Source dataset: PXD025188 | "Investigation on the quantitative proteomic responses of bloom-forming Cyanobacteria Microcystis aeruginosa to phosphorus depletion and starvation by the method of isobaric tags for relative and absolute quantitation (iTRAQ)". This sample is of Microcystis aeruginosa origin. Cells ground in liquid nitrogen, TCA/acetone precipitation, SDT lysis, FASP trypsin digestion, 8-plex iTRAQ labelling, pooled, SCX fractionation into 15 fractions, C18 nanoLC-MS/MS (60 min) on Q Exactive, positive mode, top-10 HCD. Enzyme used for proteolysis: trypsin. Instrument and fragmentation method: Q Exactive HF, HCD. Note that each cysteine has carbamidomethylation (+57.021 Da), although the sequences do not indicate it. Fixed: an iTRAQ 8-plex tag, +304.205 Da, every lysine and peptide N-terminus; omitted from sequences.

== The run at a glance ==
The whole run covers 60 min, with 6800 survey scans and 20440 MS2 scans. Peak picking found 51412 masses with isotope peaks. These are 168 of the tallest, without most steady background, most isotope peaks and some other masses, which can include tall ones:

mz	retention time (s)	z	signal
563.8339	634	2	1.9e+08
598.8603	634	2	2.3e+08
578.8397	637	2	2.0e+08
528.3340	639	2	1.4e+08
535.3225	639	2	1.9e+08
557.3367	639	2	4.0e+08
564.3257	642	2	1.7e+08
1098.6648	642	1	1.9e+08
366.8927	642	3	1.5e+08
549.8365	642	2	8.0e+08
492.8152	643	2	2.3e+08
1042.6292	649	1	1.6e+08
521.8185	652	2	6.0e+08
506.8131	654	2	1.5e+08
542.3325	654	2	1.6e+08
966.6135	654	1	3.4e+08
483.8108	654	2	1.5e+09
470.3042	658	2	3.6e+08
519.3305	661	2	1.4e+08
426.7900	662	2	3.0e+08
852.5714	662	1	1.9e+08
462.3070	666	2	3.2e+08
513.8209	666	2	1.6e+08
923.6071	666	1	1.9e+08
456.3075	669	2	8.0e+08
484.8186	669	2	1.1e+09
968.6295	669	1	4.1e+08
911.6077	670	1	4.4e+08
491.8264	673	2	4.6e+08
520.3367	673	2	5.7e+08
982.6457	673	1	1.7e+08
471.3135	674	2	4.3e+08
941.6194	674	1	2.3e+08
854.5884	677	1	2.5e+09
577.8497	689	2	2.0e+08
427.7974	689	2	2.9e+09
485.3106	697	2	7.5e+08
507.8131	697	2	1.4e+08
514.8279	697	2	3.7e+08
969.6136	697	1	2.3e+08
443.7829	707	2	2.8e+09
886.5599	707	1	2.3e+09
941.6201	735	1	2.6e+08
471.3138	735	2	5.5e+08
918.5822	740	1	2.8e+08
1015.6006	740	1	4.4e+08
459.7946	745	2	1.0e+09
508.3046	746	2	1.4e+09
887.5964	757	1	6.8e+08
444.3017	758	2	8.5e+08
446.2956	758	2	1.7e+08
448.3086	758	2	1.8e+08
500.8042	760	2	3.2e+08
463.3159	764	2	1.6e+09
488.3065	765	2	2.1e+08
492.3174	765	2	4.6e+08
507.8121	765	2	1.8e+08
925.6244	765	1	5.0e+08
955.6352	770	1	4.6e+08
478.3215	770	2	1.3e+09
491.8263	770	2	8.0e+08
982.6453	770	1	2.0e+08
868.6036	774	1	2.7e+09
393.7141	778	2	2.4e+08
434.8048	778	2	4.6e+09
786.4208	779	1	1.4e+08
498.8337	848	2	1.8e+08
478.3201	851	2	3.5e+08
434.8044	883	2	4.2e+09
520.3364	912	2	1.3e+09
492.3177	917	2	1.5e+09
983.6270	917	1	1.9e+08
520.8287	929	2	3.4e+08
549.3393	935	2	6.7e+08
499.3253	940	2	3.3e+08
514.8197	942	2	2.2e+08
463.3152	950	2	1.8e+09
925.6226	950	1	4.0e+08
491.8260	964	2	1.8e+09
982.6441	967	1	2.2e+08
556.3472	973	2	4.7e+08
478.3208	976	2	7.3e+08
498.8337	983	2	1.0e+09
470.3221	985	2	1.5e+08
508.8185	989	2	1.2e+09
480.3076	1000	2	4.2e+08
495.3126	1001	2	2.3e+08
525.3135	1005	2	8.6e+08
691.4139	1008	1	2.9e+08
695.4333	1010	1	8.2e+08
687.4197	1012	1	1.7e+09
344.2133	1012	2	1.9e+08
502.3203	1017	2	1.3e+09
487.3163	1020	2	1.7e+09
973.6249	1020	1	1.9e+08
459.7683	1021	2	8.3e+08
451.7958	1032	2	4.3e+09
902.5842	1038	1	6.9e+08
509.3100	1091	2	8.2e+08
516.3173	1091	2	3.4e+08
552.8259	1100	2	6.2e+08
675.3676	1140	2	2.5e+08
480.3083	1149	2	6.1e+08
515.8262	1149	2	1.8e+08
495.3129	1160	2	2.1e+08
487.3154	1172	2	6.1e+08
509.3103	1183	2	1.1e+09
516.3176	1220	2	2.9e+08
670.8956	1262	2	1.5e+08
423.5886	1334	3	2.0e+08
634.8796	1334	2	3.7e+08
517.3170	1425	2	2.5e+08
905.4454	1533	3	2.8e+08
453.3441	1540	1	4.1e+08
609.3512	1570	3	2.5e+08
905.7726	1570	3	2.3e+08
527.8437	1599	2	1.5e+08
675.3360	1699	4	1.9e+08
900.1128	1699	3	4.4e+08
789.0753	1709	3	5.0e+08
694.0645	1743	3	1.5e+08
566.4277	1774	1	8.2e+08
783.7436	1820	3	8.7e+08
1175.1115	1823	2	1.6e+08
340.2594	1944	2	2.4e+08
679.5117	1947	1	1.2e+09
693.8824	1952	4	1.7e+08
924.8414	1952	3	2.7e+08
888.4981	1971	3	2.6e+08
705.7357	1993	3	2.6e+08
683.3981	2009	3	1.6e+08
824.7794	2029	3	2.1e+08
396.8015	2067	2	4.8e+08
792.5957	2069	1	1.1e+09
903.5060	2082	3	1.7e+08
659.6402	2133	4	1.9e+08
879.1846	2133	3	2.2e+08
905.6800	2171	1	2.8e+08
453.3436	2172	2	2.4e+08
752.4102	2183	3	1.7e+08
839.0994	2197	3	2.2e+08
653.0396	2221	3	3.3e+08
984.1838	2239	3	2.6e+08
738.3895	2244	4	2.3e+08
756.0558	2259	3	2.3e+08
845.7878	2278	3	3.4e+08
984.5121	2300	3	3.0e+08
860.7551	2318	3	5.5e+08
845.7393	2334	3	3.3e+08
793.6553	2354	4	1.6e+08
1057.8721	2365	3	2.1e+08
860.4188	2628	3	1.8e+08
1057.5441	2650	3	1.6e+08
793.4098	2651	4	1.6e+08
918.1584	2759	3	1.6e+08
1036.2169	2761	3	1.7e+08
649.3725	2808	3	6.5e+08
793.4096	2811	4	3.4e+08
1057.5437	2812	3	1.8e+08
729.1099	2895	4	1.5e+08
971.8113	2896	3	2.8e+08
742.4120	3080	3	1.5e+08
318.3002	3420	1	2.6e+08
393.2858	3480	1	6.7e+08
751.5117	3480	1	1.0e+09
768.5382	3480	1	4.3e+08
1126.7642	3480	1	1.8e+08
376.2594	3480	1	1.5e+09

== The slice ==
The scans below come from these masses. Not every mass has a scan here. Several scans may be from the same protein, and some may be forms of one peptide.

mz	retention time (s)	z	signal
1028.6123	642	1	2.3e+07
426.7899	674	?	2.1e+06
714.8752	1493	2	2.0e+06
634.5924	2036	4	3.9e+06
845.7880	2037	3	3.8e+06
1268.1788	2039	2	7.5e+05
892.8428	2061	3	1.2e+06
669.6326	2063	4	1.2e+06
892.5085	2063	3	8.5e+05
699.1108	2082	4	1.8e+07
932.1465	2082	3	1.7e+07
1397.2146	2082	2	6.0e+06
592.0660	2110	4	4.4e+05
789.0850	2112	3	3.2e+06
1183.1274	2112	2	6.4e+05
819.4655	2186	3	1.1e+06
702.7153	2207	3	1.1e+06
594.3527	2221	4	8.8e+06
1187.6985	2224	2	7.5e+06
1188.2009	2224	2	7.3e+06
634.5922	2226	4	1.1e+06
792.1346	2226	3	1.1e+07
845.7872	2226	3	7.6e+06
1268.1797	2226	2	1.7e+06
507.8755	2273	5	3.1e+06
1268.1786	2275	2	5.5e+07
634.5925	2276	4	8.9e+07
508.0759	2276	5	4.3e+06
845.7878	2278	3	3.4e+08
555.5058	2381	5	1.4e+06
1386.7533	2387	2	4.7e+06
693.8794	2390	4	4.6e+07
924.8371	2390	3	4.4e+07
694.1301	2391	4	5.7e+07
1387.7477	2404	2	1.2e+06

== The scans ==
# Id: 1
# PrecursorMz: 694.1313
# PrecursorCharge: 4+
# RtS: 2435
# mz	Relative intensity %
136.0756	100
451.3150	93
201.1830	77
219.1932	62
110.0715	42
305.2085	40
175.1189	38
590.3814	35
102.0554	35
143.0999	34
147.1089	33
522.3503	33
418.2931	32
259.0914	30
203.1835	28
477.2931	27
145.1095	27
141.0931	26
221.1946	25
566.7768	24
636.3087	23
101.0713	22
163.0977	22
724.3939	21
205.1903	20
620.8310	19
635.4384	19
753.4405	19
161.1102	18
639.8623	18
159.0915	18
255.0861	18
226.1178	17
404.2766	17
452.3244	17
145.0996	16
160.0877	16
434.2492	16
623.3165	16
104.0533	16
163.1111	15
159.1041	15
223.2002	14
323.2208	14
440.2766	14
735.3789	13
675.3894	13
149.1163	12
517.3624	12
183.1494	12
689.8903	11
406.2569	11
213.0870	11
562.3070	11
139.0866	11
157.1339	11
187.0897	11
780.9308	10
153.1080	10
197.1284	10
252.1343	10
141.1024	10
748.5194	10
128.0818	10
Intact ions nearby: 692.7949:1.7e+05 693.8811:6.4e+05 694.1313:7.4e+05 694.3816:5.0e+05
Ion assignments:
| m/z | ion |
|---|---|
| 451.3150 | y1+ +K |
| 522.3503 | y2+ +A |
| 635.4384 | y3+ +L |
| 748.5194 | y4+ +I |
| 434.2492 | y10+++ |
| 724.3939 | y11++ +F |
| 780.9308 | y12++ +I |
| 406.2569 | b1+ +T |
| 477.2931 | b2+ +A |
| 590.3814 | b3+ +I |
| 753.4405 | b4+ +Y |
| 102.0554 | Imm-E |
| 110.0715 | Imm-H |
| 136.0756 | Imm-Y |
| 305.2085 | tag ion |
Likeliest peptide: TAIYTGTEAIFDDGAGHILAK isolated at M+1, probability 99%

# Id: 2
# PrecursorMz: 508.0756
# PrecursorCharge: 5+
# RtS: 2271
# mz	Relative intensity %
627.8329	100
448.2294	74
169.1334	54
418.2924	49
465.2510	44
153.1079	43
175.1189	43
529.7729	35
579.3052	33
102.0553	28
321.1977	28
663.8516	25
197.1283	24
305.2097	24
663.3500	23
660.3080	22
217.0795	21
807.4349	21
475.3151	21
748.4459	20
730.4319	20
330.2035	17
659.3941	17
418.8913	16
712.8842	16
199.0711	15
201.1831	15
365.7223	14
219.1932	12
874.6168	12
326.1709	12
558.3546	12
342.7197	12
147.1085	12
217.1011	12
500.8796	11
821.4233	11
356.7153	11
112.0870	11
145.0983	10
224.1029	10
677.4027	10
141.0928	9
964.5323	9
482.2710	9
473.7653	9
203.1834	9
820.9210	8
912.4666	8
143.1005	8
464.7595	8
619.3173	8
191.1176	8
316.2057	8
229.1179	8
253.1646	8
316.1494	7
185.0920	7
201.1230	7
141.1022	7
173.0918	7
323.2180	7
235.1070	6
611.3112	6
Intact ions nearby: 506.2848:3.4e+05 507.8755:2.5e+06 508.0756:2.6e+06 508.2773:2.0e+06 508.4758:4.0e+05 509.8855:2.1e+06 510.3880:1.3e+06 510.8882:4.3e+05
Ion assignments:
| m/z | ion |
|---|---|
| 175.1189 | y1+ +R |
| 448.2294 | y3+ +WS |
| 660.3080 | y5+ +PD |
| 465.2510 | y7++ +LR |
| 529.7729 | y8++ +E |
| 579.3052 | y9++ +V |
| 627.8329 | y10++ +P |
| 418.8913 | y10+++ |
| 663.3500 | y11++ +A |
| 712.8842 | y12++ +V |
| 820.9210 | y14++ +SE |
| 418.2924 | b1+ +L |
| 475.3151 | b2+ +G |
| 677.4027 | b4+ +TT |
| 748.4459 | b5+ +A |
| 912.4666 | y7-NH3+ |
| 619.3173 | y10-NH3++ |
| 558.3546 | b3-H2O+ |
| 659.3941 | b4-H2O+ |
| 730.4319 | b5-H2O+ |
| 964.5323 | b7-H2O+ |
| 145.0983 | int(TA-CO) |
| 169.1334 | int(PV-CO) |
| 173.0918 | int(TA) |
| 197.1283 | int(PV) |
| 199.0711 | int(SE-H2O) |
| 201.1230 | int(EV-CO) |
| 217.0795 | int(SE) |
| 229.1179 | int(EV) |
| 235.1070 | int(FS) |
| 316.1494 | int(SEV) |
| 326.1709 | int(PVE) |
| 482.2710 | int(LRPD) |
| 102.0553 | Imm-E |
| 112.0870 | Imm-R-NH3 |
| 305.2097 | tag ion |
| 663.8516 | y11++ M+1 |
| 821.4233 | y14++ M+1 |
Likeliest peptide: LGTTAFSEVAPVELRPDWSR isolated at M+1, probability 99%

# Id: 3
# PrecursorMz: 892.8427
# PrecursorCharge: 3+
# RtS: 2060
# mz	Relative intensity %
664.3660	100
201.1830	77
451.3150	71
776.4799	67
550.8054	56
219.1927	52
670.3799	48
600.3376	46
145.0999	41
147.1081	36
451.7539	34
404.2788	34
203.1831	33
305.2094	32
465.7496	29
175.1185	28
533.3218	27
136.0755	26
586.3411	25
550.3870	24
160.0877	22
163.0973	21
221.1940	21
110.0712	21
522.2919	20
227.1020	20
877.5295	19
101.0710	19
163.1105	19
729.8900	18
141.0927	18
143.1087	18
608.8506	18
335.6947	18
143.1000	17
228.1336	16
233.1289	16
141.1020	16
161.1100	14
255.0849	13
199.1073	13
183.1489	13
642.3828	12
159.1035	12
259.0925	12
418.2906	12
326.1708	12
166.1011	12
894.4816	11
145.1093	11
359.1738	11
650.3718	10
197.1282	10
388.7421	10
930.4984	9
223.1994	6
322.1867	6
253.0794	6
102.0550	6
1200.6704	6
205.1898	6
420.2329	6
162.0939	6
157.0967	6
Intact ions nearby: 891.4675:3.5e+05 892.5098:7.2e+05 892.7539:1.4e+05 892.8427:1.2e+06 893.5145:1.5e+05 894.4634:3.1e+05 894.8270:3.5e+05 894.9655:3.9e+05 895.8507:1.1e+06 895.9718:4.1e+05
Ion assignments:
| m/z | ion |
|---|---|
| 451.3150 | y1+ +K |
| 550.3870 | y2+ +V |
| 776.4799 | y4+ +PE |
| 388.7421 | y4++ |
| 877.5295 | y5+ +T |
| 404.2788 | b1+ +V |
| 533.3218 | b2+ +E |
| 670.3799 | b3+ +H |
| 335.6947 | b3++ |
| 930.4984 | b5+ +PY |
| 465.7496 | b5++ |
| 522.2919 | b6++ +L |
| 550.8054 | b7++ +G |
| 600.3376 | b8++ +V |
| 664.3660 | b9++ +Q |
| 729.8900 | b10++ +M |
| 642.3828 | a3+ |
| 157.0967 | int(GV) |
| 199.1073 | int(TP) |
| 227.1020 | int(PE) |
| 228.1336 | int(VQ) |
| 326.1708 | int(PEV) |
| 359.1738 | int(VQM) |
| 101.0710 | Imm-Q |
| 102.0550 | Imm-E |
| 110.0712 | Imm-H |
| 136.0755 | Imm-Y |
| 305.2094 | tag ion |
Likeliest peptide: VEHPYLGVQMVQLTPEVK isolated at M+1, probability 99%

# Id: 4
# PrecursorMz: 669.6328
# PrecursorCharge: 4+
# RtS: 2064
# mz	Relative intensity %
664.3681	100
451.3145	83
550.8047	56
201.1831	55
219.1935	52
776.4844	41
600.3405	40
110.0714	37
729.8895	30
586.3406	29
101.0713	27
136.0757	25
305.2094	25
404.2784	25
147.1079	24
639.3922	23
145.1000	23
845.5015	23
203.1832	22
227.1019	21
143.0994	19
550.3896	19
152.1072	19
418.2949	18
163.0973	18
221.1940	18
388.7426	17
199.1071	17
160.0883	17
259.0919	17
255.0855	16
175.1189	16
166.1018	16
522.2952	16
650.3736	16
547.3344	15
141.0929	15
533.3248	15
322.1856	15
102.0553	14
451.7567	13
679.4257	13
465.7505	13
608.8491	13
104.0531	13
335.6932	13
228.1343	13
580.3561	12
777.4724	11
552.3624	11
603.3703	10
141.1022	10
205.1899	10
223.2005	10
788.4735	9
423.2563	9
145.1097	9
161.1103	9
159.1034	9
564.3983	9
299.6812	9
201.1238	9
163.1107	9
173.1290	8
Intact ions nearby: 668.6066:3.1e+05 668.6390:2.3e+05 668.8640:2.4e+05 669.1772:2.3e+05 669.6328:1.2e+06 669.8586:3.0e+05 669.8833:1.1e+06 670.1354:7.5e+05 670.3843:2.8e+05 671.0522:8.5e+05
Ion assignments:
| m/z | ion |
|---|---|
| 451.3145 | y1+ +K |
| 550.3896 | y2+ +V |
| 679.4257 | y3+ +E |
| 776.4844 | y4+ +P |
| 388.7426 | y4++ |
| 404.2784 | b1+ +V |
| 533.3248 | b2+ +E |
| 335.6932 | b3++ +H |
| 465.7505 | b5++ +PY |
| 522.2952 | b6++ +L |
| 550.8047 | b7++ +G |
| 600.3405 | b8++ +V |
| 664.3681 | b9++ +Q |
| 729.8895 | b10++ +M |
| 199.1071 | int(TP) |
| 227.1019 | int(PE) |
| 228.1343 | int(VQ) |
| 101.0713 | Imm-Q |
| 102.0553 | Imm-E |
| 104.0531 | Imm-M |
| 110.0714 | Imm-H |
| 136.0757 | Imm-Y |
| 305.2094 | tag ion |
Likeliest peptide: VEHPYLGVQMVQLTPEVK, probability 99%

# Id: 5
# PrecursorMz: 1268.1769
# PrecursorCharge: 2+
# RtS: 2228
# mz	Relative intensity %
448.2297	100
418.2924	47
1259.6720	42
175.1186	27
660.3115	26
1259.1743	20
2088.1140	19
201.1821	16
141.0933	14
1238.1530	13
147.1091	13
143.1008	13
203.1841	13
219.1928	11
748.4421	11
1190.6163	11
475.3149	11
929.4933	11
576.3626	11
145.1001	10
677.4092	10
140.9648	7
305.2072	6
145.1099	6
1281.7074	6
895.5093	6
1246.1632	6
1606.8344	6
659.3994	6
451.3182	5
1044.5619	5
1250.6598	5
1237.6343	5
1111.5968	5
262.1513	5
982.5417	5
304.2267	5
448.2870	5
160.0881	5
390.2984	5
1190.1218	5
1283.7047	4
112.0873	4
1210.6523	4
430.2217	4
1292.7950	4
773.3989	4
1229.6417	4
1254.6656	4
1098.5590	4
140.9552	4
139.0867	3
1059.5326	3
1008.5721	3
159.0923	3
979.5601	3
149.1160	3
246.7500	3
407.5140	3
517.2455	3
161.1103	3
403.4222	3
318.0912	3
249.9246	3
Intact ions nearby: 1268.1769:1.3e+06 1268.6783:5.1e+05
Ion assignments:
| m/z | ion |
|---|---|
| 175.1186 | y1+ +R |
| 262.1513 | y2+ +S |
| 448.2297 | y3+ +W |
| 660.3115 | y5+ +PD |
| 929.4933 | y7+ +LR |
| 1254.6656 | y10+ +PVE |
| 1059.5326 | y19++ |
| 418.2924 | b1+ +L |
| 475.3149 | b2+ +G |
| 576.3626 | b3+ +T |
| 677.4092 | b4+ +T |
| 748.4421 | b5+ +A |
| 895.5093 | b6+ +F |
| 982.5417 | b7+ +S |
| 1111.5968 | b8+ +E |
| 1210.6523 | b9+ +V |
| 1281.7074 | b10+ +A |
| 1606.8344 | b13+ +PVE |
| 2088.1140 | b17+ |
| 1044.5619 | b17++ |
| 430.2217 | y3-H2O+ |
| 1237.6343 | y10-NH3+ |
| 659.3994 | b4-H2O+ |
| 390.2984 | a1+ |
| 1259.1743 | precursor-H2O++ |
| 1259.6720 | precursor-NH3++ |
| 112.0873 | Imm-R-NH3 |
| 159.0923 | Imm-W |
Likeliest peptide: LGTTAFSEVAPVELRPDWSR, probability 99%

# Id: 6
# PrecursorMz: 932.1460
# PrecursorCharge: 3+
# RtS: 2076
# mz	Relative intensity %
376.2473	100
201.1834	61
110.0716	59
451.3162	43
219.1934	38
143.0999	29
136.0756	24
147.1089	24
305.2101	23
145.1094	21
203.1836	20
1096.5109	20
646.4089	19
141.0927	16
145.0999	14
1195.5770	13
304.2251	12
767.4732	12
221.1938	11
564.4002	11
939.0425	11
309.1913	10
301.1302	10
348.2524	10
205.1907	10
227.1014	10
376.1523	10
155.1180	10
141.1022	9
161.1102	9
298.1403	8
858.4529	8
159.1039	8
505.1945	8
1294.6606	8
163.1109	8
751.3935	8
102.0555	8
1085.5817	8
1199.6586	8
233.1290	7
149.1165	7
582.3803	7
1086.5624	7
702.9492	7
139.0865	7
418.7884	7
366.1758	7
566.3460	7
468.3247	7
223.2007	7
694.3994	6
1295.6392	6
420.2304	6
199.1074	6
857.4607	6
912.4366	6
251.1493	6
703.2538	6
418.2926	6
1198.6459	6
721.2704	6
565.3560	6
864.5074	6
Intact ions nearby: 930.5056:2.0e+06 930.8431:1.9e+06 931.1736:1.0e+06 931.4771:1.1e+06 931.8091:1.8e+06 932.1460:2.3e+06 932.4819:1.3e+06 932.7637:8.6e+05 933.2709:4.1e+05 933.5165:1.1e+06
Ion assignments:
| m/z | ion |
|---|---|
| 451.3162 | y1+ +K |
| 565.3560 | y2+ +N |
| 694.3994 | y3+ +E |
| 857.4607 | y4+ +Y |
| 1085.5817 | y6+ +DL |
| 1198.6459 | y7+ +L |
| 376.2473 | b1+ +A |
| 751.3935 | b4+ +PYD |
| 1096.5109 | b7+ +ESE |
| 1195.5770 | b8+ +V |
| 1294.6606 | b9+ +V |
| 420.2304 | y4-H2O++ |
| 348.2524 | a1+ |
| 366.1758 | int(HLD) |
| 505.1945 | int(PYDE) |
| 102.0555 | Imm-E |
| 110.0716 | Imm-H |
| 136.0756 | Imm-Y |
| 305.2101 | tag ion |
| 1199.6586 | y7+ M+1 |
Likeliest peptide: APYDESEVVYHLDLYENK isolated at M+2, probability 99%

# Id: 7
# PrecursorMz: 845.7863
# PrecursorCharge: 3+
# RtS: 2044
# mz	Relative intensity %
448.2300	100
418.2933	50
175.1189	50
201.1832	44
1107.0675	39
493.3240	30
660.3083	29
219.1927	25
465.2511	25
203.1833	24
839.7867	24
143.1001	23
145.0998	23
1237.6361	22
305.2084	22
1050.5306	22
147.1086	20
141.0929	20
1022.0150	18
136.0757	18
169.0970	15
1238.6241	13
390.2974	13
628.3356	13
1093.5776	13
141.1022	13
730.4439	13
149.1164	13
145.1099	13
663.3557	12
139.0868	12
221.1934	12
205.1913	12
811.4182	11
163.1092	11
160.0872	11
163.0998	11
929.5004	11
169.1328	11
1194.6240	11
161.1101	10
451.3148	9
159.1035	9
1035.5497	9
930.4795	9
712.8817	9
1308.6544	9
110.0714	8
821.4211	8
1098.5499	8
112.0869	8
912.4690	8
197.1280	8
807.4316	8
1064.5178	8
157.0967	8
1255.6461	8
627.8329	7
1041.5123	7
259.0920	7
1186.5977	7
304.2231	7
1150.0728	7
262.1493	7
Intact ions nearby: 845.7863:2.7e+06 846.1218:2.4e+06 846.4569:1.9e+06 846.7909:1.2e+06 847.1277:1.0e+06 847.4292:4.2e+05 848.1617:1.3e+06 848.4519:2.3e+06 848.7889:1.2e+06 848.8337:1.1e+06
Same neutral mass as scan 5, at another charge, but 3 min earlier. Recurring here: that scan's b1+, y1+, y2+, y3+, y5+ and y7+.
Ion assignments:
| m/z | ion |
|---|---|
| 175.1189 | y1+ +R |
| 262.1493 | y2+ +S |
| 448.2300 | y3+ +W |
| 660.3083 | y5+ +PD |
| 929.5004 | y7+ +LR |
| 465.2511 | y7++ |
| 627.8329 | y10++ +PVE |
| 663.3557 | y11++ +A |
| 712.8817 | y12++ +V |
| 418.2933 | b1+ +L |
| 912.4690 | y7-NH3+ |
| 1041.5123 | y8-NH3+ |
| 1237.6361 | y10-NH3+ |
| 1308.6544 | y11-NH3+ |
| 1022.0150 | y18-H2O++ |
| 1050.5306 | y19-H2O++ |
| 730.4439 | b5-H2O+ |
| 1093.5776 | b8-H2O+ |
| 1035.5497 | b17-H2O++ |
| 390.2974 | a1+ |
| 839.7867 | precursor-H2O+++ |
| 141.1022 | int(AP-CO) |
| 169.0970 | int(AP) |
| 169.1328 | int(PV-CO) |
| 197.1280 | int(PV) |
| 112.0869 | Imm-R-NH3 |
Likeliest peptide: LGTTAFSEVAPVELRPDWSR, probability 90%

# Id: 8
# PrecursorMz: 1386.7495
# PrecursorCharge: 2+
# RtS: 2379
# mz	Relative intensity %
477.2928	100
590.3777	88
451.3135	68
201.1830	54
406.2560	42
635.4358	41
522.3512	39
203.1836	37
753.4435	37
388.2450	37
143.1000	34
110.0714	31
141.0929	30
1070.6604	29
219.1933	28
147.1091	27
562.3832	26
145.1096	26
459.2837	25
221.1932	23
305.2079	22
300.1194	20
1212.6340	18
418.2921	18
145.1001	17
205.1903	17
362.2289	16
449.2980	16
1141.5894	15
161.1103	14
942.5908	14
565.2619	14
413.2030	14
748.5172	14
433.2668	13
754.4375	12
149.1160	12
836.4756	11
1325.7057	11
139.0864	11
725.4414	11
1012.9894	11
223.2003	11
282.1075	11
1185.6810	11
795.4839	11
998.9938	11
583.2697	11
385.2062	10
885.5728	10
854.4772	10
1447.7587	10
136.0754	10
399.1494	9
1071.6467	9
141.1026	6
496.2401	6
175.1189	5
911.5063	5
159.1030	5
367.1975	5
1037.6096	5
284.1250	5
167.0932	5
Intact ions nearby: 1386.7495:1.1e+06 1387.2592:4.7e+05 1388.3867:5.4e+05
Ion assignments:
| m/z | ion |
|---|---|
| 451.3135 | y1+ +K |
| 522.3512 | y2+ +A |
| 635.4358 | y3+ +L |
| 748.5172 | y4+ +I |
| 885.5728 | y5+ +H |
| 942.5908 | y6+ +G |
| 1070.6604 | y8+ +GA |
| 1185.6810 | y9+ +D |
| 1447.7587 | y11+ +FD |
| 406.2560 | b1+ +T |
| 477.2928 | b2+ +A |
| 590.3777 | b3+ +I |
| 753.4435 | b4+ +Y |
| 854.4772 | b5+ +T |
| 911.5063 | b6+ +G |
| 1141.5894 | b8+ +TE |
| 1212.6340 | b9+ +A |
| 1325.7057 | b10+ +I |
| 1012.9894 | b17++ |
| 459.2837 | b2-H2O+ |
| 836.4756 | b5-H2O+ |
| 449.2980 | a2+ |
| 562.3832 | a3+ |
| 725.4414 | a4+ |
| 110.0714 | Imm-H |
| 136.0754 | Imm-Y |
| 305.2079 | tag ion |
Likeliest peptide: TAIYTGTEAIFDDGAGHILAK, probability 99%

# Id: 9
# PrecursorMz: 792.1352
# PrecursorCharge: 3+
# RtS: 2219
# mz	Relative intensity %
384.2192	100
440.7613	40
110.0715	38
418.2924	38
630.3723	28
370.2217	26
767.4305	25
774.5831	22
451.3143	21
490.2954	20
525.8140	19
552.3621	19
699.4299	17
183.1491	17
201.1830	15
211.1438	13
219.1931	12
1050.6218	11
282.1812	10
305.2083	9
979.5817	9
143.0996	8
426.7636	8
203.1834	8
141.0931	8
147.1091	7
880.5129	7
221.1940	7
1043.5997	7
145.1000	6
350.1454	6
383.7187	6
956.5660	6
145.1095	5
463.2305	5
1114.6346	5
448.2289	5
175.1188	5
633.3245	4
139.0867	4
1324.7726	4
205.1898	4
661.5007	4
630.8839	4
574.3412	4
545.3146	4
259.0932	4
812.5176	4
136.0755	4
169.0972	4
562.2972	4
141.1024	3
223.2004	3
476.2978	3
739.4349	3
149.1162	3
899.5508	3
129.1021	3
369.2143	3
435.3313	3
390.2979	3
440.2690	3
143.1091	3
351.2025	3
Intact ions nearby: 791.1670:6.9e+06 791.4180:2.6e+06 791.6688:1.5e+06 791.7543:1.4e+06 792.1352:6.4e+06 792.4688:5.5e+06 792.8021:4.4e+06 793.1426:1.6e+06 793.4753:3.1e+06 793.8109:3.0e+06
Ion assignments:
| m/z | ion |
|---|---|
| 451.3143 | y1+ +K |
| 552.3621 | y2+ +T |
| 699.4299 | y3+ +F |
| 812.5176 | y4+ +L |
| 899.5508 | y5+ +S |
| 956.5660 | y6+ +G |
| 1043.5997 | y7+ +S |
| 1114.6346 | y8+ +A |
| 1324.7726 | y10+ +PL |
| 418.2924 | b1+ +L |
| 630.3723 | b3+ +PD |
| 767.4305 | b4+ +H |
| 384.2192 | b4++ |
| 880.5129 | b5+ +I |
| 440.7613 | b5++ |
| 979.5817 | b6+ +V |
| 490.2954 | b6++ |
| 1050.6218 | b7+ +A |
| 525.8140 | b7++ |
| 574.3412 | b8++ +P |
| 630.8839 | b9++ +L |
| 739.4349 | y12-NH3++ |
| 390.2979 | a1+ |
| 141.1024 | int(AP-CO) |
| 169.0972 | int(AP) |
| 183.1491 | int(PL-CO) |
| 211.1438 | int(PL) |
| 282.1812 | int(APL) |
| 350.1454 | int(PDH) |
| 369.2143 | int(PLAS) |
| 463.2305 | int(PDHI) |
| 562.2972 | int(PDHIV) |
| 110.0715 | Imm-H |
| 305.2083 | tag ion |
Likeliest peptide: LPDHIVAPLASGSLFTK, probability 99%

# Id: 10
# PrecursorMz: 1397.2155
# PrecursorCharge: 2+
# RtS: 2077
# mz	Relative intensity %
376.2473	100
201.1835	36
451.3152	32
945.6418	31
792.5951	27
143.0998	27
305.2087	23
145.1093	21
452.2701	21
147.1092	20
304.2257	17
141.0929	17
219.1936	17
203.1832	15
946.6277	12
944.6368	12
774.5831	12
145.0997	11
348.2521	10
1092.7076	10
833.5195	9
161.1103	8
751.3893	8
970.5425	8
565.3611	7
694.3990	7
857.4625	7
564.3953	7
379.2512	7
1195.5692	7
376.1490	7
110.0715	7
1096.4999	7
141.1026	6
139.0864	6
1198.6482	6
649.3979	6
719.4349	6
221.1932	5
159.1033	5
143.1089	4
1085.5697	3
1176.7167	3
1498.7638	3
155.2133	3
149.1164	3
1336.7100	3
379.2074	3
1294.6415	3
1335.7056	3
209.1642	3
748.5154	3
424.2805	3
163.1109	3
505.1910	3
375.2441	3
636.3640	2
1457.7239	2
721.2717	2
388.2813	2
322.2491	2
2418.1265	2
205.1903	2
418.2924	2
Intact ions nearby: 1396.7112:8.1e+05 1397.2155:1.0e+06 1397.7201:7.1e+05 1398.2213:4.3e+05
Ion assignments:
| m/z | ion |
|---|---|
| 451.3152 | y1+ +K |
| 565.3611 | y2+ +N |
| 694.3990 | y3+ +E |
| 857.4625 | y4+ +Y |
| 970.5425 | y5+ +L |
| 1085.5697 | y6+ +D |
| 1198.6482 | y7+ +L |
| 1335.7056 | y8+ +H |
| 1498.7638 | y9+ +Y |
| 376.2473 | b1+ +A |
| 636.3640 | b3+ +PY |
| 751.3893 | b4+ +D |
| 1096.4999 | b7+ +ESE |
| 1195.5692 | b8+ +V |
| 1294.6415 | b9+ +V |
| 348.2521 | a1+ |
| 376.1490 | int(PYD) |
| 505.1910 | int(PYDE) |
| 110.0715 | Imm-H |
| 305.2087 | tag ion |
| 1336.7100 | y8+ M+1 |
Likeliest peptide: APYDESEVVYHLDLYENK isolated at M+1, probability 99%

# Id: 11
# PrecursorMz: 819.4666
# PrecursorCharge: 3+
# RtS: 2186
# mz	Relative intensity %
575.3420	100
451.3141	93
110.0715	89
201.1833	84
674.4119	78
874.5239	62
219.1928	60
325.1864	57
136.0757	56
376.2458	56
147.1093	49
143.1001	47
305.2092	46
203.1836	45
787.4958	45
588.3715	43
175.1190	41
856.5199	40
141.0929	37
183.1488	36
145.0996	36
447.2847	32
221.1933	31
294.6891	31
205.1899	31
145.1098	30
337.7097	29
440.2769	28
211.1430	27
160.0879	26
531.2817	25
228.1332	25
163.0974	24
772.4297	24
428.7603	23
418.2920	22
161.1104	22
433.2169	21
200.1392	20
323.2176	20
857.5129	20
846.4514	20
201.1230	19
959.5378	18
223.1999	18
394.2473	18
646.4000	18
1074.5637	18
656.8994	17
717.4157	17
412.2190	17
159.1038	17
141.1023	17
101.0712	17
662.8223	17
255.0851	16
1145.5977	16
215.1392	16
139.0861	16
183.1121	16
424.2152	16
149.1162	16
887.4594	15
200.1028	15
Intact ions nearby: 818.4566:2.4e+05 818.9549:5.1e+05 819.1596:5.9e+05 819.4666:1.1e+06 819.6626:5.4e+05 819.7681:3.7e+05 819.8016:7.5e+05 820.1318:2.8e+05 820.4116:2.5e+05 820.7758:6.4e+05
Ion assignments:
| m/z | ion |
|---|---|
| 451.3141 | y1+ +K |
| 588.3715 | y2+ +H |
| 294.6891 | y2++ |
| 717.4157 | y3+ +E |
| 846.4514 | y4+ +E |
| 959.5378 | y5+ +L |
| 1074.5637 | y6+ +D |
| 1145.5977 | y7+ +A |
| 376.2458 | b1+ +A |
| 447.2847 | b2+ +A |
| 575.3420 | b3+ +Q |
| 674.4119 | b4+ +V |
| 787.4958 | b5+ +L |
| 874.5239 | b6+ +S |
| 856.5199 | b6-H2O+ |
| 325.1864 | int(PIN) |
| 101.0712 | Imm-Q |
| 110.0715 | Imm-H |
| 305.2092 | tag ion |
Likeliest peptide: AAQVLSPINLADLEEHK, probability 99%

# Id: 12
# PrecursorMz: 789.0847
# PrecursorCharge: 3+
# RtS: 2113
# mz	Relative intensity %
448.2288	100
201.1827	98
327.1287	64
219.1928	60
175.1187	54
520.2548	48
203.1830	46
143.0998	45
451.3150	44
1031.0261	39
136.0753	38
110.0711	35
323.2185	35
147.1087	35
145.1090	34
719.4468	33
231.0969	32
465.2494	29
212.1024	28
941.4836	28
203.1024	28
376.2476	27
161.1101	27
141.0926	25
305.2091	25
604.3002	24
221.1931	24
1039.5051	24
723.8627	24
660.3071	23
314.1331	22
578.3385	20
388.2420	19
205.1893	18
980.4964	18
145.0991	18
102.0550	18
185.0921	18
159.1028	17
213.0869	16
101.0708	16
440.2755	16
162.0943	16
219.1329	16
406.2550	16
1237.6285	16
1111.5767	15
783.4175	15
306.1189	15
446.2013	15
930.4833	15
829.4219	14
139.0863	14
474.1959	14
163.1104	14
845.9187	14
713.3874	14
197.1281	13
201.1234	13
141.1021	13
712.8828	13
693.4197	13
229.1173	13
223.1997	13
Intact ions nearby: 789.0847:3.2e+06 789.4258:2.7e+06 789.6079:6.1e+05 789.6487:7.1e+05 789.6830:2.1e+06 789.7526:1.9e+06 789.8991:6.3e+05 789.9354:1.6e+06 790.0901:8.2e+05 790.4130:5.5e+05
Relative to scan 7, the neutral mass is about 170.10 Da lighter. Recurring here: that scan's y1+, y3+, y5+, y7++ and y12++.
Ion assignments:
| m/z | ion |
|---|---|
| 175.1187 | y1+ +R |
| 448.2288 | y3+ +WS |
| 660.3071 | y5+ +PD |
| 465.2494 | y7++ +LR |
| 712.8828 | y12++ |
| 980.4964 | y17++ |
| 406.2550 | b1+ +T |
| 578.3385 | b3+ +TA |
| 941.4836 | b6+ +FSE |
| 1237.6285 | y10-NH3+ |
| 102.0550 | Imm-E |
| 305.2091 | tag ion |
| 713.3874 | y12++ M+1 |
Likeliest peptide: TTAFSEVAPVELRPDWSR, probability 85%

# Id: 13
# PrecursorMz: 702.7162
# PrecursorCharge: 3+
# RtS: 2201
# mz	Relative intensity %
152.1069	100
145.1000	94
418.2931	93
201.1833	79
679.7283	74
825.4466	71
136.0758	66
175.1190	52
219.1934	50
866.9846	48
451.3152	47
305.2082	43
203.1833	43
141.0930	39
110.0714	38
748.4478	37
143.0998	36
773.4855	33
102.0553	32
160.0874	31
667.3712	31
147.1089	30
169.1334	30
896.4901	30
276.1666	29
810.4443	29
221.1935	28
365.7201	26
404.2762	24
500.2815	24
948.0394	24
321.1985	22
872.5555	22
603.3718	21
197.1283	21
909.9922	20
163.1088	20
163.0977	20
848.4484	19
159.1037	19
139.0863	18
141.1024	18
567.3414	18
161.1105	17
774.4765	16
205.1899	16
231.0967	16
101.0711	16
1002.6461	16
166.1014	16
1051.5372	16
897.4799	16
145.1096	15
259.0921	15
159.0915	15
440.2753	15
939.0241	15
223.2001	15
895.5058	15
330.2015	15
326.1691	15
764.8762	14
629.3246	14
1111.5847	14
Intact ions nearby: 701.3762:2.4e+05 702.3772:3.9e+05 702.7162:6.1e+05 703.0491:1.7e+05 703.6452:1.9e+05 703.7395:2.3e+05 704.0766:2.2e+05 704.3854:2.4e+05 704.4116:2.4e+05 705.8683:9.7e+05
Against scan 7, the neutral mass is about 429.21 Da lighter. Shared peaks include scan 7's b1+. Moved by the same mass: scan 7's y5+ to 231.0967 (y2+ here), y7+ to 500.2815 (y4+ here).
Ion assignments:
| m/z | ion |
|---|---|
| 231.0967 | y2+ +PD |
| 500.2815 | y4+ +LR |
| 629.3246 | y5+ +E |
| 825.4466 | y7+ +PV |
| 896.4901 | y8+ +A |
| 418.2931 | b1+ +L |
| 748.4478 | b5+ |
| 895.5058 | b6+ +F |
| 1111.5847 | b8+ +SE |
| 102.0553 | Imm-E |
Likeliest peptide: LGTTAFSEVAPVELRPD, probability 99%

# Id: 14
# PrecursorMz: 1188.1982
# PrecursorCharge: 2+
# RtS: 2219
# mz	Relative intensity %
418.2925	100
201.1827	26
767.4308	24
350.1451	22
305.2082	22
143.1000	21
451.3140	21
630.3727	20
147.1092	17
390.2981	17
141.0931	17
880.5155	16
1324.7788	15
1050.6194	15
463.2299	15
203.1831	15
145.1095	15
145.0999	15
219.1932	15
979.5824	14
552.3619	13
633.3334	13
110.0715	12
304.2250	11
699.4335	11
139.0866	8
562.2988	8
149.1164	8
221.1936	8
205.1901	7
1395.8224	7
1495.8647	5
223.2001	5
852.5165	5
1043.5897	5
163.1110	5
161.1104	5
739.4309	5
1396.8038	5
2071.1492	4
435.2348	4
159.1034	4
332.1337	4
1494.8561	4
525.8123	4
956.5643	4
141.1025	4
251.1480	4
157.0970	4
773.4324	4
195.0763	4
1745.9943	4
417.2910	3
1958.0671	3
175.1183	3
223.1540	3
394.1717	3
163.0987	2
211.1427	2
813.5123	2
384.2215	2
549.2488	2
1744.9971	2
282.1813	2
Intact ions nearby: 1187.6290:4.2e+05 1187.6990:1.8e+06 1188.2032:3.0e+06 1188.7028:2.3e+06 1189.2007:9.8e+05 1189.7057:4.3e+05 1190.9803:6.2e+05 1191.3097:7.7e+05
Ion assignments:
| m/z | ion |
|---|---|
| 451.3140 | y1+ +K |
| 552.3619 | y2+ +T |
| 699.4335 | y3+ +F |
| 956.5643 | y6+ +GSL |
| 1043.5897 | y7+ +S |
| 1324.7788 | y10+ +PLA |
| 1395.8224 | y11+ +A |
| 1494.8561 | y12+ +V |
| 1744.9971 | y14+ +HI |
| 418.2925 | b1+ +L |
| 630.3727 | b3+ +PD |
| 767.4308 | b4+ +H |
| 880.5155 | b5+ +I |
| 979.5824 | b6+ +V |
| 1050.6194 | b7+ +A |
| 739.4309 | y12-NH3++ |
| 390.2981 | a1+ |
| 852.5165 | a5+ |
| 211.1427 | int(PL) |
| 223.1540 | int(HI-CO) |
| 251.1480 | int(HI) |
| 282.1813 | int(APL) |
| 350.1451 | int(PDH) |
| 463.2299 | int(PDHI) |
| 562.2988 | int(PDHIV) |
| 633.3334 | int(PDHIVA) |
| 110.0715 | Imm-H |
| 305.2082 | tag ion |
| 1495.8647 | y12+ M+1 |
| 1745.9943 | y14+ M+1 |
Likeliest peptide: LPDHIVAPLASGSLFTK isolated at M+1, probability 99%

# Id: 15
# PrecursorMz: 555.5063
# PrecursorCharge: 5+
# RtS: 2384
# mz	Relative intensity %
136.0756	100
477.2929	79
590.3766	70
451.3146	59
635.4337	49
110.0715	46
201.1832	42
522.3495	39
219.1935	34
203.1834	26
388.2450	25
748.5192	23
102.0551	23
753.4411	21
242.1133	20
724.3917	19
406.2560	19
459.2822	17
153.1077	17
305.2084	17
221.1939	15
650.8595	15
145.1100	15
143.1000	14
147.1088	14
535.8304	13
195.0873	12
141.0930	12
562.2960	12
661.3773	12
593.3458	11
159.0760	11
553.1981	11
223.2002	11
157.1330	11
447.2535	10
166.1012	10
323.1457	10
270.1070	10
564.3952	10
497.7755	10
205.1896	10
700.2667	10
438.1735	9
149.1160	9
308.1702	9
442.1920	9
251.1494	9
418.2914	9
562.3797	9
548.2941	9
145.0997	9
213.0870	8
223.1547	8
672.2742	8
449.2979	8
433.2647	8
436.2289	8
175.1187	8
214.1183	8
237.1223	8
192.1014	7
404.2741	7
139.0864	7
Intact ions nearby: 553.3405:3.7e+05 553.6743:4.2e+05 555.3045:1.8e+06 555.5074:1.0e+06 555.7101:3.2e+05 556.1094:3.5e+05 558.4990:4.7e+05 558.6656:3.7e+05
Ion assignments:
| m/z | ion |
|---|---|
| 451.3146 | y1+ +K |
| 522.3495 | y2+ +A |
| 635.4337 | y3+ +L |
| 748.5192 | y4+ +I |
| 535.8304 | y8++ |
| 593.3458 | y9++ +D |
| 650.8595 | y10++ +D |
| 724.3917 | y11++ +F |
| 406.2560 | b1+ +T |
| 477.2929 | b2+ +A |
| 590.3766 | b3+ +I |
| 753.4411 | b4+ +Y |
| 459.2822 | b2-H2O+ |
| 449.2979 | a2+ |
| 562.3797 | a3+ |
| 159.0760 | int(TG) |
| 195.0873 | int(GH) |
| 223.1547 | int(HI-CO) |
| 251.1494 | int(HI) |
| 308.1702 | int(GHI) |
| 323.1457 | int(GAGH) |
| 102.0551 | Imm-E |
| 110.0715 | Imm-H |
| 136.0756 | Imm-Y |
| 305.2084 | tag ion |
Likeliest peptide: TAIYTGTEAIFDDGAGHILAK isolated at M+1, probability 99%

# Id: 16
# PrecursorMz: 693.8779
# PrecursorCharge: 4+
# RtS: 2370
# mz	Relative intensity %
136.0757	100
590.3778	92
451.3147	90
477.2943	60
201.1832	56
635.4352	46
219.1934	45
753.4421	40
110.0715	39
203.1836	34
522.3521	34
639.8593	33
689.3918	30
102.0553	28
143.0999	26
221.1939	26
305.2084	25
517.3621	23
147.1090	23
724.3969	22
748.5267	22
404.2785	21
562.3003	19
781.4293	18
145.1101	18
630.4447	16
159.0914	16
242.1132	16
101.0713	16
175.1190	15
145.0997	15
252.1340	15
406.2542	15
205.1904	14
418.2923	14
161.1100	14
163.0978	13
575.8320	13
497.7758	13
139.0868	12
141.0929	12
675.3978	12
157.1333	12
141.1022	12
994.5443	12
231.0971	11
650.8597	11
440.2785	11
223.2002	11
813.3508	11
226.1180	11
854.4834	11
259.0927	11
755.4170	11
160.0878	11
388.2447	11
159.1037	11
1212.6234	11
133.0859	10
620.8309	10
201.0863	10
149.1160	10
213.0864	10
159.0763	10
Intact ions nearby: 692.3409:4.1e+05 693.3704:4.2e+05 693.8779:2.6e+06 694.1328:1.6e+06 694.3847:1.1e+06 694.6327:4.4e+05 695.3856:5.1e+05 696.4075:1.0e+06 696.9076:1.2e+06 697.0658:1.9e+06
Same neutral mass as scan 8, in a different charge state and at about the same time. The peaks in common include scan 8's b3+, b4+, b5+, b9+, y1+, y2+, y3+ and y4+.
Ion assignments:
| m/z | ion |
|---|---|
| 451.3147 | y1+ +K |
| 522.3521 | y2+ +A |
| 635.4352 | y3+ +L |
| 748.5267 | y4+ +I |
| 650.8597 | y10++ |
| 724.3969 | y11++ +F |
| 406.2542 | b1+ +T |
| 477.2943 | b2+ +A |
| 590.3778 | b3+ +I |
| 753.4421 | b4+ +Y |
| 854.4834 | b5+ +T |
| 1212.6234 | b9+ |
| 994.5443 | b7-H2O+ |
| 159.0763 | int(TG) |
| 201.0863 | int(EA) |
| 213.0864 | int(TE-H2O) |
| 231.0971 | int(TE) |
| 102.0553 | Imm-E |
| 110.0715 | Imm-H |
| 136.0757 | Imm-Y |
| 305.2084 | tag ion |
Likeliest peptide: TAIYTGTEAIFDDGAGHILAK, probability 99%

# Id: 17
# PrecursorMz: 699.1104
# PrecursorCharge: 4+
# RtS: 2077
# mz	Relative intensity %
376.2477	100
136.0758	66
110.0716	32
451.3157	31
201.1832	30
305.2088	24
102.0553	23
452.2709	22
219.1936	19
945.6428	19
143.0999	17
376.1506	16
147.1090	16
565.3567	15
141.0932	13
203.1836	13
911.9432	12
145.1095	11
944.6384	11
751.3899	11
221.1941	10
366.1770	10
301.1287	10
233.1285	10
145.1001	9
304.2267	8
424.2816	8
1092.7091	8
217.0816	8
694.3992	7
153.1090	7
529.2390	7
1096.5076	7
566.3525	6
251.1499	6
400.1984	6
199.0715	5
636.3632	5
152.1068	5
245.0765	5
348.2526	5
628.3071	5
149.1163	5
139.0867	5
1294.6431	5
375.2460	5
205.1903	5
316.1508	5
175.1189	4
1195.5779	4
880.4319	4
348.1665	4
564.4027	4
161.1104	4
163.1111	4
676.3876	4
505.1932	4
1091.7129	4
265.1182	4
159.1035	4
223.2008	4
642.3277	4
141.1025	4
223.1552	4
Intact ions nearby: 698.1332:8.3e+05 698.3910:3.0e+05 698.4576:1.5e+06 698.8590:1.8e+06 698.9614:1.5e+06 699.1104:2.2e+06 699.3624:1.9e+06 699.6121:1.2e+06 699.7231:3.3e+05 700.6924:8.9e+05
Ion assignments:
| m/z | ion |
|---|---|
| 451.3157 | y1+ +K |
| 565.3567 | y2+ +N |
| 694.3992 | y3+ +E |
| 376.2477 | b1+ +A |
| 636.3632 | b3+ +PY |
| 751.3899 | b4+ +D |
| 880.4319 | b5+ +E |
| 1096.5076 | b7+ +SE |
| 1195.5779 | b8+ +V |
| 1294.6431 | b9+ +V |
| 911.9432 | b13++ |
| 676.3876 | y3-H2O+ |
| 348.2526 | a1+ |
| 199.0715 | int(ES-H2O) |
| 217.0816 | int(ES) |
| 223.1552 | int(HL-CO) |
| 245.0765 | int(DE) |
| 251.1499 | int(HL) |
| 301.1287 | int(YH) |
| 316.1508 | int(SEV) |
| 366.1770 | int(HLD) |
| 376.1506 | int(PYD) |
| 400.1984 | int(VYH) |
| 505.1932 | int(PYDE) |
| 529.2390 | int(YHLD) |
| 102.0553 | Imm-E |
| 110.0716 | Imm-H |
| 136.0758 | Imm-Y |
| 305.2088 | tag ion |
Likeliest peptide: APYDESEVVYHLDLYENK isolated at M+1, probability 99%

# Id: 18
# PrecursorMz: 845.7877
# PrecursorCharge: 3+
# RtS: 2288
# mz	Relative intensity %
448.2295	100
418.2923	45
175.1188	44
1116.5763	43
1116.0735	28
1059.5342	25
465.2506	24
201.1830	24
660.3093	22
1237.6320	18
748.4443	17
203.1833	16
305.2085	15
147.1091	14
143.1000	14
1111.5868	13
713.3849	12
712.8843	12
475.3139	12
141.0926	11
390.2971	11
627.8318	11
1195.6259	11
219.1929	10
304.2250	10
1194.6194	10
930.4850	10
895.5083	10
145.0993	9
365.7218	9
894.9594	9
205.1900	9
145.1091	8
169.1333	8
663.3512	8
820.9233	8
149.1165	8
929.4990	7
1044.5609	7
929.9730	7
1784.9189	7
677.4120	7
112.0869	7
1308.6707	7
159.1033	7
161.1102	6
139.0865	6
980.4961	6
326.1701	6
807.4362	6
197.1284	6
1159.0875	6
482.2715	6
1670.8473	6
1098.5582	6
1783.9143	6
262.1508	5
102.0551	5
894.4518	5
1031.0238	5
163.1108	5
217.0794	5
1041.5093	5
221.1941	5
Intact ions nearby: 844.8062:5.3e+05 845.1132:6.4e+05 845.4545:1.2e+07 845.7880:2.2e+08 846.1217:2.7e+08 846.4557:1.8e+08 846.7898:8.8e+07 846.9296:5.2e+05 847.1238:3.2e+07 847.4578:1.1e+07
The same neutral mass as scan 5, in a different charge state. The peaks in common include scan 5's b8+, b17++, y1+, y2+, y3+, y5+, y7+ and y19++.
Ion assignments:
| m/z | ion |
|---|---|
| 175.1188 | y1+ +R |
| 262.1508 | y2+ +S |
| 448.2295 | y3+ +W |
| 660.3093 | y5+ +PD |
| 929.4990 | y7+ +LR |
| 465.2506 | y7++ |
| 627.8318 | y10++ +PVE |
| 663.3512 | y11++ +A |
| 712.8843 | y12++ +V |
| 820.9233 | y14++ +SE |
| 894.4518 | y15++ +F |
| 929.9730 | y16++ +A |
| 980.4961 | y17++ +T |
| 1031.0238 | y18++ +T |
| 1059.5342 | y19++ +G |
| 418.2923 | b1+ +L |
| 475.3139 | b2+ +G |
| 677.4120 | b4+ +TT |
| 748.4443 | b5+ +A |
| 895.5083 | b6+ +F |
| 1111.5868 | b8+ +SE |
| 1044.5609 | b17++ |
| 1041.5093 | y8-NH3+ |
| 1237.6320 | y10-NH3+ |
| 1308.6707 | y11-NH3+ |
| 390.2971 | a1+ |
| 169.1333 | int(PV-CO) |
| 197.1284 | int(PV) |
| 217.0794 | int(SE) |
| 326.1701 | int(PVE) |
| 482.2715 | int(LRPD) |
| 102.0551 | Imm-E |
| 112.0869 | Imm-R-NH3 |
| 713.3849 | y12++ M+1 |
| 894.9594 | y15++ M+1 |
Likeliest peptide: LGTTAFSEVAPVELRPDWSR, probability 99%

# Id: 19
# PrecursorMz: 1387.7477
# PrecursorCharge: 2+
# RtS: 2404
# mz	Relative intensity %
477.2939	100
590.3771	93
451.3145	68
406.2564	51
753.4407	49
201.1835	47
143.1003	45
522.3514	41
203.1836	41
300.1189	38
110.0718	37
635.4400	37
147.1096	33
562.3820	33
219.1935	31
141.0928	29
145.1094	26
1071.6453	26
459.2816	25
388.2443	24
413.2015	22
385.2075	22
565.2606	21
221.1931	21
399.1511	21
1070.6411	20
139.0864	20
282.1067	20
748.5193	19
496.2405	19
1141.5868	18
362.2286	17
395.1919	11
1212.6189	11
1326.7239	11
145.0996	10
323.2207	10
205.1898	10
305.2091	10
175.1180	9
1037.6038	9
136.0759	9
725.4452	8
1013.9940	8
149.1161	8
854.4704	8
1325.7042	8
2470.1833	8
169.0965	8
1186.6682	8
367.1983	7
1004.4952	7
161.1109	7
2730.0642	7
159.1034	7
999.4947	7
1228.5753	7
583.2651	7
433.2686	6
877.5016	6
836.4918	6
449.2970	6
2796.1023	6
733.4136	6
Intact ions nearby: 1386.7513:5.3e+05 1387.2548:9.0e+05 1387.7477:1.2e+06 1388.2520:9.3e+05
Ion assignments:
| m/z | ion |
|---|---|
| 451.3145 | y1+ +K |
| 522.3514 | y2+ +A |
| 635.4400 | y3+ +L |
| 748.5193 | y4+ +I |
| 1070.6411 | y8+ |
| 406.2564 | b1+ +T |
| 477.2939 | b2+ +A |
| 590.3771 | b3+ +I |
| 753.4407 | b4+ +Y |
| 1141.5868 | b8+ |
| 1212.6189 | b9+ +A |
| 1325.7042 | b10+ +I |
| 459.2816 | b2-H2O+ |
| 449.2970 | a2+ |
| 562.3820 | a3+ |
| 725.4452 | a4+ |
| 110.0718 | Imm-H |
| 136.0759 | Imm-Y |
| 305.2091 | tag ion |
| 1071.6453 | y8+ M+1 |
Likeliest peptide: TAIYTGTEAIFDDGAGHILAK isolated at M+2, probability 99%

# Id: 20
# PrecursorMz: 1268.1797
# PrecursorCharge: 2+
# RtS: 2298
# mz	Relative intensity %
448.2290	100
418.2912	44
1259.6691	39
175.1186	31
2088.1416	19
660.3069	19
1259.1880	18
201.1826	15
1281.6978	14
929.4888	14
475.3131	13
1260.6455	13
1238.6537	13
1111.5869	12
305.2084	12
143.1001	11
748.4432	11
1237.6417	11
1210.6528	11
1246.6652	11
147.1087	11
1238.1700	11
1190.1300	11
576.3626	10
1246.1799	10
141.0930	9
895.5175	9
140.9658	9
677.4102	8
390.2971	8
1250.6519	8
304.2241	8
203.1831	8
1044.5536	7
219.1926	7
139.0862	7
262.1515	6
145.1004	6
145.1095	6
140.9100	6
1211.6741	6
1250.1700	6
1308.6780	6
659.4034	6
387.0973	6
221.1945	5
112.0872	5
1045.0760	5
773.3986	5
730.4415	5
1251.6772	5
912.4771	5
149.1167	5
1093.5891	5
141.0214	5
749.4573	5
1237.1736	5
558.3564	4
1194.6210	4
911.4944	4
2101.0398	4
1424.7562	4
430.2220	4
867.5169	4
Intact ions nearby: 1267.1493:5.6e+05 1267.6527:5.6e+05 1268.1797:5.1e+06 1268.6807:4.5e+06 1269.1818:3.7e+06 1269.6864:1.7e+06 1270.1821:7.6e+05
Same neutral mass as scan 18, in a different charge state and at about the same time. The peaks in common include that scan's b6+, b8+, b17++, y1+, y2+, y3+, y5+ and y7+.
Ion assignments:
| m/z | ion |
|---|---|
| 175.1186 | y1+ +R |
| 262.1515 | y2+ +S |
| 448.2290 | y3+ +W |
| 660.3069 | y5+ +PD |
| 929.4888 | y7+ +LR |
| 1424.7562 | y12+ |
| 418.2912 | b1+ +L |
| 475.3131 | b2+ +G |
| 576.3626 | b3+ +T |
| 677.4102 | b4+ +T |
| 748.4432 | b5+ +A |
| 895.5175 | b6+ +F |
| 1111.5869 | b8+ +SE |
| 1210.6528 | b9+ +V |
| 1281.6978 | b10+ +A |
| 2088.1416 | b17+ |
| 1044.5536 | b17++ |
| 430.2220 | y3-H2O+ |
| 911.4944 | y7-H2O+ |
| 912.4771 | y7-NH3+ |
| 1237.6417 | y10-NH3+ |
| 1308.6780 | y11-NH3+ |
| 2101.0398 | y19-NH3+ |
| 558.3564 | b3-H2O+ |
| 659.4034 | b4-H2O+ |
| 730.4415 | b5-H2O+ |
| 1093.5891 | b8-H2O+ |
| 390.2971 | a1+ |
| 867.5169 | a6+ |
| 1259.1880 | precursor-H2O++ |
| 1259.6691 | precursor-NH3++ |
| 112.0872 | Imm-R-NH3 |
| 305.2084 | tag ion |
| 1238.6537 | y10-NH3+ M+1 |
Likeliest peptide: LGTTAFSEVAPVELRPDWSR, probability 99%

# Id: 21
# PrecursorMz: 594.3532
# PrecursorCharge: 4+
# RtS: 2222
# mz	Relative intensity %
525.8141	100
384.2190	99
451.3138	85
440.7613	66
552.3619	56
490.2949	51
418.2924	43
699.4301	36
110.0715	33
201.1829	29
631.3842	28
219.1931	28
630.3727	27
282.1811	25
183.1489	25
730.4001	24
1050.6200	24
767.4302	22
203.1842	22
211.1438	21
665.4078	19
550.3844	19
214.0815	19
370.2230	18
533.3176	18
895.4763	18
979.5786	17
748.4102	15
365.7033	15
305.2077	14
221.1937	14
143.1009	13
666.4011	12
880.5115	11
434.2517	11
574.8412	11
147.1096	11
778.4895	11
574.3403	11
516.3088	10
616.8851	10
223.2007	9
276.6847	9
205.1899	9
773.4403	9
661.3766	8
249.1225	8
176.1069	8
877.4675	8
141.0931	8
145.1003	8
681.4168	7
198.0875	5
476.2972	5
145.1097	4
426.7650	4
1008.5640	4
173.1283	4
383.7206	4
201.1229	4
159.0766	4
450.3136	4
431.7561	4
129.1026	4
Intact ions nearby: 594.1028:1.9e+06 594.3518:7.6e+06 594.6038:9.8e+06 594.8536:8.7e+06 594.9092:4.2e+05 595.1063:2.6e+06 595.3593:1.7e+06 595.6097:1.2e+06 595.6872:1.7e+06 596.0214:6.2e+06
The same neutral mass as scan 9, at another charge and at about the same time. The peaks in common include that scan's b6+, b6++, b7+, b7++, b8++, y1+, y2+ and y3+.
Ion assignments:
| m/z | ion |
|---|---|
| 451.3138 | y1+ +K |
| 552.3619 | y2+ +T |
| 276.6847 | y2++ |
| 699.4301 | y3+ +F |
| 418.2924 | b1+ +L |
| 630.3727 | b3+ +PD |
| 767.4302 | b4+ +H |
| 384.2190 | b4++ |
| 880.5115 | b5+ +I |
| 440.7613 | b5++ |
| 979.5786 | b6+ +V |
| 490.2949 | b6++ |
| 1050.6200 | b7+ +A |
| 525.8141 | b7++ |
| 574.3403 | b8++ +P |
| 666.4011 | b10++ +LA |
| 681.4168 | y3-H2O+ |
| 431.7561 | b5-H2O++ |
| 159.0766 | int(AS) |
| 173.1283 | int(SL-CO) |
| 183.1489 | int(PL-CO) |
| 201.1229 | int(SL) |
| 211.1438 | int(PL) |
| 249.1225 | int(FT) |
| 282.1811 | int(APL) |
| 110.0715 | Imm-H |
| 574.8412 | b8++ M+1 |
Likeliest peptide: LPDHIVAPLASGSLFTK, probability 99%

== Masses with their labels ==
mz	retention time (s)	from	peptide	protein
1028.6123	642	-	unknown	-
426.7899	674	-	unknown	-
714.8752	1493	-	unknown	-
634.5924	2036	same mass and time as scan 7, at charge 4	LGTTAFSEVAPVELRPDWSR	cpcC1
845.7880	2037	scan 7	LGTTAFSEVAPVELRPDWSR	cpcC1
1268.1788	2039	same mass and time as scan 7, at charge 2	LGTTAFSEVAPVELRPDWSR	cpcC1
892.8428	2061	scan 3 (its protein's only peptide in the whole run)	VEHPYLGVQMVQLTPEVK isolated at M+1	htrA (rests on one peptide)
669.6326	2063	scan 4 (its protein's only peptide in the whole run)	VEHPYLGVQMVQLTPEVK	htrA (rests on one peptide)
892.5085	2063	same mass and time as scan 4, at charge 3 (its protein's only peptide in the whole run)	VEHPYLGVQMVQLTPEVK	htrA (rests on one peptide)
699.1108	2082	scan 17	APYDESEVVYHLDLYENK isolated at M+1	cpcC1
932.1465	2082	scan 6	APYDESEVVYHLDLYENK isolated at M+2	cpcC1
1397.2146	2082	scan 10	APYDESEVVYHLDLYENK isolated at M+1	cpcC1
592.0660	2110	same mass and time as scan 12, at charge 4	TTAFSEVAPVELRPDWSR	cpcC1
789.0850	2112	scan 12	TTAFSEVAPVELRPDWSR	cpcC1
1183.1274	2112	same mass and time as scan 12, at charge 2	TTAFSEVAPVELRPDWSR	cpcC1
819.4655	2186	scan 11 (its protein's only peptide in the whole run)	AAQVLSPINLADLEEHK	dnaE (rests on one peptide)
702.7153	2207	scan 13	LGTTAFSEVAPVELRPD	cpcC1
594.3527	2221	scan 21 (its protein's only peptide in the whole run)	LPDHIVAPLASGSLFTK	Threonine synthase (B0JVJ4) (rests on one peptide)
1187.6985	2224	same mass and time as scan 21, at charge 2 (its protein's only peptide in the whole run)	LPDHIVAPLASGSLFTK	Threonine synthase (B0JVJ4) (rests on one peptide)
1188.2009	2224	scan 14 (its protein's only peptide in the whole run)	LPDHIVAPLASGSLFTK isolated at M+1	Threonine synthase (B0JVJ4) (rests on one peptide)
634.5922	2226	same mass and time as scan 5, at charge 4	LGTTAFSEVAPVELRPDWSR	cpcC1
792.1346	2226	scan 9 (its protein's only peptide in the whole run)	LPDHIVAPLASGSLFTK	Threonine synthase (B0JVJ4) (rests on one peptide)
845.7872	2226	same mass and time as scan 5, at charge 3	LGTTAFSEVAPVELRPDWSR	cpcC1
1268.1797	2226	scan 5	LGTTAFSEVAPVELRPDWSR	cpcC1
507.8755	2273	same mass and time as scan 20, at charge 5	LGTTAFSEVAPVELRPDWSR	cpcC1
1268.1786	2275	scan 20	LGTTAFSEVAPVELRPDWSR	cpcC1
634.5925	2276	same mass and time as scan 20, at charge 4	LGTTAFSEVAPVELRPDWSR	cpcC1
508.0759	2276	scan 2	LGTTAFSEVAPVELRPDWSR isolated at M+1	cpcC1
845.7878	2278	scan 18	LGTTAFSEVAPVELRPDWSR	cpcC1
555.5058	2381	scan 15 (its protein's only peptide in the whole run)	TAIYTGTEAIFDDGAGHILAK isolated at M+1	Putative methyltransferase (B0JRT3) (rests on one peptide)
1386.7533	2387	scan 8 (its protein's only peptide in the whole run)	TAIYTGTEAIFDDGAGHILAK	Putative methyltransferase (B0JRT3) (rests on one peptide)
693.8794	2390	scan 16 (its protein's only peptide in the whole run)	TAIYTGTEAIFDDGAGHILAK	Putative methyltransferase (B0JRT3) (rests on one peptide)
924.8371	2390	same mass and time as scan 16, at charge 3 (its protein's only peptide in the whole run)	TAIYTGTEAIFDDGAGHILAK	Putative methyltransferase (B0JRT3) (rests on one peptide)
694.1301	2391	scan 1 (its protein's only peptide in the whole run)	TAIYTGTEAIFDDGAGHILAK isolated at M+1	Putative methyltransferase (B0JRT3) (rests on one peptide)
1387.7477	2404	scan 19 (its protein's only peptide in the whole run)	TAIYTGTEAIFDDGAGHILAK isolated at M+2	Putative methyltransferase (B0JRT3) (rests on one peptide)

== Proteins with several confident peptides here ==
- Scans 2, 5, 6, 7, 10, 12, 13, 17, 18 and 20: 4 peptides of Phycobilisome rod linker polypeptide (cpcC1, B0JHB8). These scans cover residues 10-29 and 107-124 of its 292 residues.